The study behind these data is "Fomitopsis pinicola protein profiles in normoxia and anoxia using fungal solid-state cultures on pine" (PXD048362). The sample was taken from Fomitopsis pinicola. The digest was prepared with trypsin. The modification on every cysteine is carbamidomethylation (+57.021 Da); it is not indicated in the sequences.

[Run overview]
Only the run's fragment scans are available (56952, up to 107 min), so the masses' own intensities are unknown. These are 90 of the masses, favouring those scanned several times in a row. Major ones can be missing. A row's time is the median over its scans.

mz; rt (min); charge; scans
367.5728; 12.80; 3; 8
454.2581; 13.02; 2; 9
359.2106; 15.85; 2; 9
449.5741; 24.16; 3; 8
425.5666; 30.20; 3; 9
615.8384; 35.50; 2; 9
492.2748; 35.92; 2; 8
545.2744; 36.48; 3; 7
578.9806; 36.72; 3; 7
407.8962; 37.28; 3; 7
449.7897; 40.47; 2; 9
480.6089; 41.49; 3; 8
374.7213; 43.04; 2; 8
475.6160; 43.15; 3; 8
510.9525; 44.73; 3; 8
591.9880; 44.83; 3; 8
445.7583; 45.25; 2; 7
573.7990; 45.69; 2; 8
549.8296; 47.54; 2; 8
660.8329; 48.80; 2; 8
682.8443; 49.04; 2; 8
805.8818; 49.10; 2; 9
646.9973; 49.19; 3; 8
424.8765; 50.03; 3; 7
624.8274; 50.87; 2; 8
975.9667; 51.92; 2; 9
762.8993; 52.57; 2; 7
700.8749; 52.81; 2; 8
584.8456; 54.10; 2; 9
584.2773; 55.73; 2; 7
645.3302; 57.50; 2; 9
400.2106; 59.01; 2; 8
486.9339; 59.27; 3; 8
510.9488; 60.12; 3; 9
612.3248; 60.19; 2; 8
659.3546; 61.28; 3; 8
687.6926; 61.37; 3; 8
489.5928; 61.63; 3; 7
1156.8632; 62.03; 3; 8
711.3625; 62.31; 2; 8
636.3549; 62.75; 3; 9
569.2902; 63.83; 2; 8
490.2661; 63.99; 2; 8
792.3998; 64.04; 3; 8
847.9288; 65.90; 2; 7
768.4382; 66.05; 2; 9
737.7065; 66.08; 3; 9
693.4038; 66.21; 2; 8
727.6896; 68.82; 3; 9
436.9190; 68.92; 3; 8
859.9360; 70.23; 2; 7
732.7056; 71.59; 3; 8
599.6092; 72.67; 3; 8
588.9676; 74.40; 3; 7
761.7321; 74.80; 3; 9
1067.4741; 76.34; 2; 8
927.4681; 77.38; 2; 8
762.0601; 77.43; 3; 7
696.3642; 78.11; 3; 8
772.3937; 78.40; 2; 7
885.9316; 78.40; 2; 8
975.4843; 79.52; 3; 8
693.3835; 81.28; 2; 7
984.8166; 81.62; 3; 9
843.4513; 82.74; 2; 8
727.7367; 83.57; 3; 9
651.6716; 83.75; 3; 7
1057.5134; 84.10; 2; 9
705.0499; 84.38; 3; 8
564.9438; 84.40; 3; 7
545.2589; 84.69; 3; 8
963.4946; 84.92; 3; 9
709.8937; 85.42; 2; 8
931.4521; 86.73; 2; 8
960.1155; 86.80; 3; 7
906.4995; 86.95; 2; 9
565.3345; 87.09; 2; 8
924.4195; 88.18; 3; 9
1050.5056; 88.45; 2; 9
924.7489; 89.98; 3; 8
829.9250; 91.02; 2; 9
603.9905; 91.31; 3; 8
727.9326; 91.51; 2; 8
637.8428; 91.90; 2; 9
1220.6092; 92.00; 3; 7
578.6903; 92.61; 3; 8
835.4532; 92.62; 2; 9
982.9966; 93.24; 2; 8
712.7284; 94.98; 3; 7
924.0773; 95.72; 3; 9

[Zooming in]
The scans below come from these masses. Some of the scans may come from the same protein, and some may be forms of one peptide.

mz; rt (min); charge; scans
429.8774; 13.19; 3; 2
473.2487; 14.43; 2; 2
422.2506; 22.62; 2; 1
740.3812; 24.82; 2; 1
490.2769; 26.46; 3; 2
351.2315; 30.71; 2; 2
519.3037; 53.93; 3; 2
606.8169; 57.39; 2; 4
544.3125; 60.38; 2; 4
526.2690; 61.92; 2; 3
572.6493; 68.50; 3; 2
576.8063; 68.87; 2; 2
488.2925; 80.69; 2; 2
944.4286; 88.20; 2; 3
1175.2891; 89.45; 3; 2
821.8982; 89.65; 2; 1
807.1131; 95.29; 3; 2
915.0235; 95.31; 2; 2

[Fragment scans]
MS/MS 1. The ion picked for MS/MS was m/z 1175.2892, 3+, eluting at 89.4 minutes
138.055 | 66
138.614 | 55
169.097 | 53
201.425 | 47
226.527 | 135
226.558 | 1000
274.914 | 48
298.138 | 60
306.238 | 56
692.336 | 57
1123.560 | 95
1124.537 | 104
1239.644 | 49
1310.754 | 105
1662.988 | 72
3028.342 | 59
Annotated peaks:
ion	m/z
b13	1310.75
y9	1123.56
b17	1662.99
Assignment: KLVGNPALEFVAAPALAPAEVQVDPALM[+15.9949]EQYQK
Estimated confidence: low
From: GTP-binding nuclear protein (FOMPIDRAFT_1021148, S8EPI9, Fomitopsis schrenkii), if the peptide is right

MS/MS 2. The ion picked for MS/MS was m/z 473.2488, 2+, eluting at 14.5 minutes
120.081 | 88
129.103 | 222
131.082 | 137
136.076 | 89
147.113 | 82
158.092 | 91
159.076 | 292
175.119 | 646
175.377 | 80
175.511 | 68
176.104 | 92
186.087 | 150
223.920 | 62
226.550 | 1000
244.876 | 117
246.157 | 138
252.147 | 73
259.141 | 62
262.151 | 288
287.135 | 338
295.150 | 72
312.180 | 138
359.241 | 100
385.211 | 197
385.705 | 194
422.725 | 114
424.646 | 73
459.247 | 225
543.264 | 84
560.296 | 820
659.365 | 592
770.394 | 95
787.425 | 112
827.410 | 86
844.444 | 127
Annotated peaks:
ion	m/z
y4	560.30
y1	175.12
y5	659.37
b3	287.14
b2	159.08
y3	459.25
y6-H2O++	385.21
y6-NH3++	385.71
int. GQ	186.09
y2	312.18
a2	131.08
y7	844.44
y7++	422.73
y6	787.43
y6-NH3	770.39
y1-NH3	158.09
imm F	120.08
y7-NH3	827.41
y4-NH3	543.26
y2-NH3	295.15
a3	259.14
Assignment: TGQVTFHR
Estimated confidence: high
From: GTP-binding nuclear protein (FOMPIDRAFT_1021148, S8EPI9, Fomitopsis schrenkii)

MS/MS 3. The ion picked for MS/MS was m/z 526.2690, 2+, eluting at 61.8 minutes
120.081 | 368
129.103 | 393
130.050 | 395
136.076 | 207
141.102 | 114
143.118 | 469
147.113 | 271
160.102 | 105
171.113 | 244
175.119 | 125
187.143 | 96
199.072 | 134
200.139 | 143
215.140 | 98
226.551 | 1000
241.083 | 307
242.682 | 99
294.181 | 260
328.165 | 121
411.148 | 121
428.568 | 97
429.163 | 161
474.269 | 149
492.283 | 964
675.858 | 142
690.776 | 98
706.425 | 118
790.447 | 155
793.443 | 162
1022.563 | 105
Annotated peaks:
ion	m/z
y4	492.28
b1	130.05
y1-H2O	129.10
imm F	120.08
b2-H2O	241.08
y1	147.11
y2	294.18
y7	793.44
b4-H2O	429.16
y4-H2O	474.27
int. TI	215.14
int. TI-CO	187.14
Assignment: [+42.0106]-SESTIPTFK
Estimated confidence: high
From: GTP-binding nuclear protein (FOMPIDRAFT_1021148, S8EPI9, Fomitopsis schrenkii)

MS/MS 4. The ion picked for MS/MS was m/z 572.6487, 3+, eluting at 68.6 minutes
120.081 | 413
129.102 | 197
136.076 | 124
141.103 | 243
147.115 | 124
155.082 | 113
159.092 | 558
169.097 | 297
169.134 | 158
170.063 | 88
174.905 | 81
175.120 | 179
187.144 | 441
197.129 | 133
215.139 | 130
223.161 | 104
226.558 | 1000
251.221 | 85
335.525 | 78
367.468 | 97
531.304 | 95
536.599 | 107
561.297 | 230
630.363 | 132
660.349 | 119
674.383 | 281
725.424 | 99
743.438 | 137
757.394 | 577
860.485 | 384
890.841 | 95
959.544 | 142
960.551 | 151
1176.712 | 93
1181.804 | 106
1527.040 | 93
Annotated peaks:
ion	m/z
b8	757.39
imm F	120.08
y7	860.49
b2	169.10
y5	674.38
a2	141.10
y4	561.30
y1	175.12
y8 isotope	960.55
y8	959.54
Assignment: APVGPTSFVSVLEEKR
Estimated confidence: fairly high
From: Vesicle tethering protein Uso1/P115-like head domain-containing protein (FOMPIDRAFT_1060413, S8EB10, Fomitopsis schrenkii)

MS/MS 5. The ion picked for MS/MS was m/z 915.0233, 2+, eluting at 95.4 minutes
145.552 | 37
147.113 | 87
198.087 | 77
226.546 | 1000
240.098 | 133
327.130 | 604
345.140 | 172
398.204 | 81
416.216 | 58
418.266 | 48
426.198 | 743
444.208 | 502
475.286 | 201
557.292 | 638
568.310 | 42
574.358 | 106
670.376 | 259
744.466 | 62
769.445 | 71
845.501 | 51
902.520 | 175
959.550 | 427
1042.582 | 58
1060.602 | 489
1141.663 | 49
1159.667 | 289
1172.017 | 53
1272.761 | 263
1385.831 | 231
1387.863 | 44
Annotated peaks:
ion	m/z
b4-H2O	426.20
b5	557.29
b3-H2O	327.13
b4	444.21
y12	1060.60
y11	959.55
y13	1159.67
y14	1272.76
b6	670.38
y15	1385.83
y5	475.29
b3	345.14
b2-H2O	240.10
y6	574.36
y1	147.11
b7	769.45
y8	744.47
y12-H2O	1042.58
a4	416.22
y9	845.50
y13-H2O	1141.66
y4	418.27
Assignment: [+42.0106]-SQSVILVTGGTGLVGSAIK
Estimated confidence: high
From: GDP-L-fucose synthase (FOMPIDRAFT_1122425, S8E779, Fomitopsis schrenkii)

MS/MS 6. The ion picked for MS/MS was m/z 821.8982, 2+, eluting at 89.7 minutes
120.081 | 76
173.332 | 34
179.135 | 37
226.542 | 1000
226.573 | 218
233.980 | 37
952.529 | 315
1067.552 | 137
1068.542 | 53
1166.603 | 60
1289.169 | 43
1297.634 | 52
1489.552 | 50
Annotated peaks:
ion	m/z
y8	952.53
y9	1067.55
imm F	120.08
y10	1166.60
Assignment: SGGGSMVDPLTFAFTR
Estimated confidence: low
From: Vesicle tethering protein Uso1/P115-like head domain-containing protein (FOMPIDRAFT_1060413, S8EB10, Fomitopsis schrenkii), if the peptide is right

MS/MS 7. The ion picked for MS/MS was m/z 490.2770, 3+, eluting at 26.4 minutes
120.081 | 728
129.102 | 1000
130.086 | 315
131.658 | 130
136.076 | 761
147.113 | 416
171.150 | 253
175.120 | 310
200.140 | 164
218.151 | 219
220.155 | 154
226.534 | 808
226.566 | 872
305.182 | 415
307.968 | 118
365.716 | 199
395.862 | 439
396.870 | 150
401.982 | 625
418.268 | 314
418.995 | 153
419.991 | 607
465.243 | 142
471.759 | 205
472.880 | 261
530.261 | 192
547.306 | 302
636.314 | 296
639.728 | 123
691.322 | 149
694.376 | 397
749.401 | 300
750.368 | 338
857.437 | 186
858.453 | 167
Annotated peaks:
ion	m/z
b2++	129.10
imm Y	136.08
imm F	120.08
y1	147.11
y3	305.18
y6	694.38
y1-NH3	130.09
y4	418.27
y5	547.31
y2	218.15
y7	857.44
y2-H2O	200.14
Assignment: KKNIQYFEISAK
Estimated confidence: high
From: GTP-binding nuclear protein (FOMPIDRAFT_1021148, S8EPI9, Fomitopsis schrenkii)

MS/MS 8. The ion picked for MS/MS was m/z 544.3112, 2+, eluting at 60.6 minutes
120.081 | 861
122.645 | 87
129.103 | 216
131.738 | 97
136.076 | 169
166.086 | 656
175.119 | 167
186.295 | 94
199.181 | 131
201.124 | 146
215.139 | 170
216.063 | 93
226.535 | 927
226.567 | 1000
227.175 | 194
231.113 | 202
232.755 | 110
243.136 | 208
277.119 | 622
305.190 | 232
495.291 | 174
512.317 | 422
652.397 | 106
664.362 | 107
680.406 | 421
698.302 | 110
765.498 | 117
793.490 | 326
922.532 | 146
Annotated peaks:
ion	m/z
imm F	120.08
y1	166.09
y2-H2O	277.12
b5	512.32
b7	680.41
b8	793.49
b6++	305.19
b5-NH3	495.29
b9	922.53
a8	765.50
Assignment: KLVGNPALEF
Estimated confidence: high
From: GTP-binding nuclear protein (FOMPIDRAFT_1021148, S8EPI9, Fomitopsis schrenkii)

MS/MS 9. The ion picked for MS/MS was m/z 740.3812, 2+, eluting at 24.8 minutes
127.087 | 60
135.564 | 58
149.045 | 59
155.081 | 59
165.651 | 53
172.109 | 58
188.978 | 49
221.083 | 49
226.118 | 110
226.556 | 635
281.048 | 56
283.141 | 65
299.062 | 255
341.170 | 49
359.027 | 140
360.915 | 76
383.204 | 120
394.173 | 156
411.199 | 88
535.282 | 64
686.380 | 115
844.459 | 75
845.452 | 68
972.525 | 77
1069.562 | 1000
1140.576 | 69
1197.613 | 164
Annotated peaks:
ion	m/z
y10	1069.56
y12	1197.61
b5-NH3	394.17
a5	383.20
y6	686.38
int. PQ	226.12
b5	411.20
y9	972.53
y8	844.46
b3	283.14
y10++	535.28
a2	127.09
b2	155.08
Assignment: GPQGAPQSAPETIAR
Estimated confidence: fairly high
From: Vesicle tethering protein Uso1/P115-like head domain-containing protein (FOMPIDRAFT_1060413, S8EB10, Fomitopsis schrenkii)

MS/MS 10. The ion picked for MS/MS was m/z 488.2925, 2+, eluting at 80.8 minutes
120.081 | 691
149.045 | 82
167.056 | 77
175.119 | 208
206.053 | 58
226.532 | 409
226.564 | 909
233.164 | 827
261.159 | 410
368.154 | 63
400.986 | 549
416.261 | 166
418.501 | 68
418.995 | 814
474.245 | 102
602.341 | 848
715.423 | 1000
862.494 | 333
Annotated peaks:
ion	m/z
y5	715.42
y4	602.34
a2	233.16
imm F	120.08
b2	261.16
y6	862.49
y1	175.12
y3	416.26
Assignment: LFIWQLR
Estimated confidence: high
From: GDP-L-fucose synthase (FOMPIDRAFT_1122425, S8E779, Fomitopsis schrenkii)

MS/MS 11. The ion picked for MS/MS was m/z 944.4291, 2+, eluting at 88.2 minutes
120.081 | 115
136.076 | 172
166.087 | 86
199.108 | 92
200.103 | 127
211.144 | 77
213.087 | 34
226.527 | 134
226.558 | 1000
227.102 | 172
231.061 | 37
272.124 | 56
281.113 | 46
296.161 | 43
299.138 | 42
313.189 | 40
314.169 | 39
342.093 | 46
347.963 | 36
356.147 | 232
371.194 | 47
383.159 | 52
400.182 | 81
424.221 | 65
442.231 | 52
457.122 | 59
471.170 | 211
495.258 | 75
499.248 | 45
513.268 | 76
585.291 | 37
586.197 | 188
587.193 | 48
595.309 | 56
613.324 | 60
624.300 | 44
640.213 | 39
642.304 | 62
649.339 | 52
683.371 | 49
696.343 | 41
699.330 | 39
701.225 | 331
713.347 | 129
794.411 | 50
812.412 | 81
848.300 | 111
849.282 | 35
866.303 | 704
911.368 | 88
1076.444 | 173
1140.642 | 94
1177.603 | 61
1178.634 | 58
Annotated peaks:
ion	m/z
y7	866.30
int. PEEDDD	701.23
int. PEE	356.15
int. PEED	471.17
int. PEEDD	586.20
y9	1076.44
b7	713.35
imm F	120.08
y7-H2O	848.30
y1	166.09
b8	812.41
int. AQAE	400.18
b5	513.27
b5-H2O	495.26
b4-H2O	424.22
b6	642.30
int. AEA	272.12
b4	442.23
b8-H2O	794.41
int. AEAV	371.19
y2	281.11
b6-H2O	624.30
b3-H2O	296.16
int. LAQ	313.19
y5	640.21
b3	314.17
Assignment: ELAQAEAVPLPEEDDDF
Estimated confidence: high
From: GTP-binding nuclear protein (FOMPIDRAFT_1021148, S8EPI9, Fomitopsis schrenkii)

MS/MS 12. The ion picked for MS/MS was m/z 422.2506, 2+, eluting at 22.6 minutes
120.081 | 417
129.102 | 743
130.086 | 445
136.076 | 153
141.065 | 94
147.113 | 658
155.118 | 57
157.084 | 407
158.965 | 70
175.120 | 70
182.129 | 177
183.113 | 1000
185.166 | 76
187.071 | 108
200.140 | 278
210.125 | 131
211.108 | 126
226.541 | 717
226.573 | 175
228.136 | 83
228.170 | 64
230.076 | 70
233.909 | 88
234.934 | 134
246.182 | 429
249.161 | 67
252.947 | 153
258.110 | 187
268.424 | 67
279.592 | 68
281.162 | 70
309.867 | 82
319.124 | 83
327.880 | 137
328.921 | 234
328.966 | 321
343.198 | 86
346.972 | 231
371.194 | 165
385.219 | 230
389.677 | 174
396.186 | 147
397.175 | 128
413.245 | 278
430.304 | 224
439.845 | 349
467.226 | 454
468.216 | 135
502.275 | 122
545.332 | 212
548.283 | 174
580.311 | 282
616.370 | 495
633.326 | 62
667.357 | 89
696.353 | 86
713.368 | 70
Annotated peaks:
ion	m/z
y1-H2O	129.10
y1	147.11
y6	616.37
b5-H2O	467.23
y1-NH3	130.09
y2	246.18
b6-H2O	580.31
prec-H2O++	413.25
a2	200.14
y4	430.30
y5	545.33
int. ADA	258.11
int. ADAI	371.19
b4-H2O	396.19
b5-NH3	468.22
b2-H2O	210.13
b4-NH3	397.18
b2-NH3	211.11
b2	228.14
b3-H2O	281.16
y2-H2O	228.17
Assignment: QVADAIVK
Estimated confidence: high
From: GDP-L-fucose synthase (FOMPIDRAFT_1122425, S8E779, Fomitopsis schrenkii)

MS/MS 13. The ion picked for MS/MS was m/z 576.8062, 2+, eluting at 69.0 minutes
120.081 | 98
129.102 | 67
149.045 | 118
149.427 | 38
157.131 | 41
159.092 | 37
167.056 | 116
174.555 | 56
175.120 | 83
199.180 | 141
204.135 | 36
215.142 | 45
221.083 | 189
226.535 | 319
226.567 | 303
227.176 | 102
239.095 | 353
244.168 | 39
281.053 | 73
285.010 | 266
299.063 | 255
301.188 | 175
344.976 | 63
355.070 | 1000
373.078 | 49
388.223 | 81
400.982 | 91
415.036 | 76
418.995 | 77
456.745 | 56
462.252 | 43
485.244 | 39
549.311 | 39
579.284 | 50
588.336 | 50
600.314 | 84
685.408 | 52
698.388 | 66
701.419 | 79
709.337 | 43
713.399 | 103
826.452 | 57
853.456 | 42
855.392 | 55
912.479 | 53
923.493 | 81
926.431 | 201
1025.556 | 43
Annotated peaks:
ion	m/z
y8	926.43
a2	199.18
b2	227.18
imm F	120.08
y1	175.12
y7	855.39
y5	579.28
Assignment: ILAFEGAFER
Estimated confidence: fairly high
From: Vesicle tethering protein Uso1/P115-like head domain-containing protein (FOMPIDRAFT_1060413, S8EB10, Fomitopsis schrenkii)
Probable second peptide in the scan: QRIDSIQALLTVSPGK [z=3] - y2 204.14, y3 301.19, y6 588.34, y7 701.42, b8 912.48

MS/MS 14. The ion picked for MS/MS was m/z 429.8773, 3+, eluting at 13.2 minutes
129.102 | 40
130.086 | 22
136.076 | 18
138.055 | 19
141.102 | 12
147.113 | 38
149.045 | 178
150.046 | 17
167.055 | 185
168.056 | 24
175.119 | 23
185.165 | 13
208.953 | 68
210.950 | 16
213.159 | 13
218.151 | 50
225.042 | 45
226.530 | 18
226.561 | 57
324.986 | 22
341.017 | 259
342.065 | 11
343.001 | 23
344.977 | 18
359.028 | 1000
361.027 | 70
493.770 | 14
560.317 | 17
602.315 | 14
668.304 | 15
Annotated peaks:
ion	m/z
y1-H2O	129.10
y1	147.11
y1-NH3	130.09
b6-H2O	668.30
y5	602.32
y8++	493.77
Assignment: EGDLRDPEQTK
Estimated confidence: fairly high
From: GDP-L-fucose synthase (FOMPIDRAFT_1122425, S8E779, Fomitopsis schrenkii)

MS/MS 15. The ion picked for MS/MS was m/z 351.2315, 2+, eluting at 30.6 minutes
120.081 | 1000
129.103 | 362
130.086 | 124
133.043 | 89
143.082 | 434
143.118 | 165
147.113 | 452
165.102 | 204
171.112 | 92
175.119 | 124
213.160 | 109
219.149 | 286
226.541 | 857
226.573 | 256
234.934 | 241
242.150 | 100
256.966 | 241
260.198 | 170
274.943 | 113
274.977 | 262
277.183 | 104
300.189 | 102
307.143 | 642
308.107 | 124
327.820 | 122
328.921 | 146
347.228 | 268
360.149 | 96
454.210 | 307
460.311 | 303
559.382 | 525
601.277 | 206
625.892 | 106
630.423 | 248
Annotated peaks:
ion	m/z
y5	559.38
y1	147.11
b2	143.08
y1-H2O	129.10
y4	460.31
y3	347.23
y6	630.42
y2	260.20
y1-NH3	130.09
int. VLS	300.19
b3	242.15
Assignment: AAVLSLK
Estimated confidence: high
From: Vesicle tethering protein Uso1/P115-like head domain-containing protein (FOMPIDRAFT_1060413, S8EB10, Fomitopsis schrenkii)

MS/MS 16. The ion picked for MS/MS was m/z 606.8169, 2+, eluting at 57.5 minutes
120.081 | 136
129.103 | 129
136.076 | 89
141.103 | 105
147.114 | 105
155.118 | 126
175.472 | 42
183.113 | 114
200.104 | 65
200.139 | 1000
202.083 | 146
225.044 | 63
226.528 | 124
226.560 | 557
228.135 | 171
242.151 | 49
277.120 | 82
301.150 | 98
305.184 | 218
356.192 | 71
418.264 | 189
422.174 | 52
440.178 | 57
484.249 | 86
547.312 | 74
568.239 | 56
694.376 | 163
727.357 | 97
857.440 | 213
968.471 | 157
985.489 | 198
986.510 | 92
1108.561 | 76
Compared with scan 7, the neutral mass is about 256.19 Da lighter. Shared peaks include scan 7's y1, y3, y4, y5, y6 and y7.
Annotated peaks:
ion	m/z
a2	200.14
y3	305.18
y7	857.44
y8	985.49
y4	418.26
b2	228.14
y6	694.38
y8-NH3	968.47
imm F	120.08
y1-H2O	129.10
y1	147.11
imm Y	136.08
y8-H2O++	484.25
int. FE	277.12
y5	547.31
b3	356.19
int. YFE	440.18
int. QYFE	568.24
int. YFE-H2O	422.17
int. IQ	242.15
Assignment: NIQYFEISAK
Estimated confidence: high
From: GTP-binding nuclear protein (FOMPIDRAFT_1021148, S8EPI9, Fomitopsis schrenkii)

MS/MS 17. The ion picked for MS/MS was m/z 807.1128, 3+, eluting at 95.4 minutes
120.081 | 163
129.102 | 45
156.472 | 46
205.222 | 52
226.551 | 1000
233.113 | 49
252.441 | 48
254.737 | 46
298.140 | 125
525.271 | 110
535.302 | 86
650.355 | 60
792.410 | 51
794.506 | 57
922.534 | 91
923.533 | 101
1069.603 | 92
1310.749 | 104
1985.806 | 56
Annotated peaks:
ion	m/z
imm F	120.08
int. PAE	298.14
b13	1310.75
b9 isotope	923.53
b10	1069.60
b9	922.53
b10++	535.30
y2	233.11
Assignment: KLVGNPALEFVAAPALAPAEVQVD
Estimated confidence: low
From: GTP-binding nuclear protein (FOMPIDRAFT_1021148, S8EPI9, Fomitopsis schrenkii), if the peptide is right

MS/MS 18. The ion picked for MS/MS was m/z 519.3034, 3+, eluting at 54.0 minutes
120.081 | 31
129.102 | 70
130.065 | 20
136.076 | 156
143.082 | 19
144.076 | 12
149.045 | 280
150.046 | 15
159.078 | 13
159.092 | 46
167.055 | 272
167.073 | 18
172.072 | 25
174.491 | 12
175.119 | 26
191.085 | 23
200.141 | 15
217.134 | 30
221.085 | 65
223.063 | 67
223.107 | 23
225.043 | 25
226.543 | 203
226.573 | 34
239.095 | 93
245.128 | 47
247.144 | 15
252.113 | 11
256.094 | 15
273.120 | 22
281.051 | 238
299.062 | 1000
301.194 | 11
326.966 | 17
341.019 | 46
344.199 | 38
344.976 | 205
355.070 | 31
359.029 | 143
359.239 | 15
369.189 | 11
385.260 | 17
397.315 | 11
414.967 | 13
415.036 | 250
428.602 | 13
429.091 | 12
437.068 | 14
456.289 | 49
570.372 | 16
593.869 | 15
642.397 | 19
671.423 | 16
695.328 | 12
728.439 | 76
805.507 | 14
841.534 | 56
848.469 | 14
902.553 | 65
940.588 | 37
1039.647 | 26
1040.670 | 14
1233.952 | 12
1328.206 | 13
Annotated peaks:
ion	m/z
y7	728.44
y8	841.53
a3	245.13
y9	940.59
imm F	120.08
y1	175.12
y10	1039.65
b2	172.07
b3	273.12
y12++	642.40
y3	385.26
y6	671.42
y5	570.37
b3-NH3	256.09
y11++	593.87
y12+++	428.60
a2	144.08
Assignment: NGTPFVVLGTGKPLR
Estimated confidence: fairly high
From: GDP-L-fucose synthase (FOMPIDRAFT_1122425, S8E779, Fomitopsis schrenkii)

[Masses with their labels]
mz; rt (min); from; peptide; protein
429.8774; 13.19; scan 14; EGDLRDPEQTK; GDP-L-fucose synthase (S8E779)
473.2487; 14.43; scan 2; TGQVTFHR; GTP-binding nuclear protein (S8EPI9)
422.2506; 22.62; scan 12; QVADAIVK; GDP-L-fucose synthase (S8E779)
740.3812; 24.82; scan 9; GPQGAPQSAPETIAR; Vesicle tethering protein Uso1/P115-like head domain-containing protein (S8EB10)
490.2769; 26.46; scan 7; KKNIQYFEISAK; GTP-binding nuclear protein (S8EPI9)
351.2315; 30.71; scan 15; AAVLSLK; Vesicle tethering protein Uso1/P115-like head domain-containing protein (S8EB10)
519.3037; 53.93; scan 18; NGTPFVVLGTGKPLR; GDP-L-fucose synthase (S8E779)
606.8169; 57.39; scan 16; NIQYFEISAK; GTP-binding nuclear protein (S8EPI9)
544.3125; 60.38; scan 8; KLVGNPALEF; GTP-binding nuclear protein (S8EPI9)
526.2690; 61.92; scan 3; [+42.0106]-SESTIPTFK; GTP-binding nuclear protein (S8EPI9)
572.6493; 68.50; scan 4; APVGPTSFVSVLEEKR; Vesicle tethering protein Uso1/P115-like head domain-containing protein (S8EB10)
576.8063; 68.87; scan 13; ILAFEGAFER; Vesicle tethering protein Uso1/P115-like head domain-containing protein (S8EB10)
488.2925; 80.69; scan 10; LFIWQLR; GDP-L-fucose synthase (S8E779)
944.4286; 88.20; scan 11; ELAQAEAVPLPEEDDDF; GTP-binding nuclear protein (S8EPI9)
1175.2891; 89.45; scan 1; KLVGNPALEFVAAPALAPAEVQVDPALM[+15.9949]EQYQK (uncertain); GTP-binding nuclear protein (S8EPI9), if the peptide is right
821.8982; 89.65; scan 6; SGGGSMVDPLTFAFTR (uncertain); Vesicle tethering protein Uso1/P115-like head domain-containing protein (S8EB10), if the peptide is right
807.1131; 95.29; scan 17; KLVGNPALEFVAAPALAPAEVQVD (uncertain); GTP-binding nuclear protein (S8EPI9), if the peptide is right
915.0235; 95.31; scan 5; [+42.0106]-SQSVILVTGGTGLVGSAIK; GDP-L-fucose synthase (S8E779)

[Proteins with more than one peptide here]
- Scans 2, 3, 7, 8, 11 and 16: 6 peptides of GTP-binding nuclear protein (FOMPIDRAFT_1021148, S8EPI9, Fomitopsis schrenkii). These scans cover residues 2-10, 131-150, 165-174 and 198-214 of its 214 residues. Scans 1 and 17 may belong here too.
- Scans 4, 9, 13 and 15: 4 peptides of Vesicle tethering protein Uso1/P115-like head domain-containing protein (FOMPIDRAFT_1060413, S8EB10, Fomitopsis schrenkii). These scans cover residues 13-27, 43-49, 161-176 and 200-209 of its 832 residues. Scan 6 may belong here too.
- Scans 5, 10, 12, 14 and 18: 5 peptides of GDP-L-fucose synthase (FOMPIDRAFT_1122425, S8E779, Fomitopsis schrenkii). These scans cover residues 2-20, 47-57, 203-217, 228-234 and 256-263 of its 332 residues.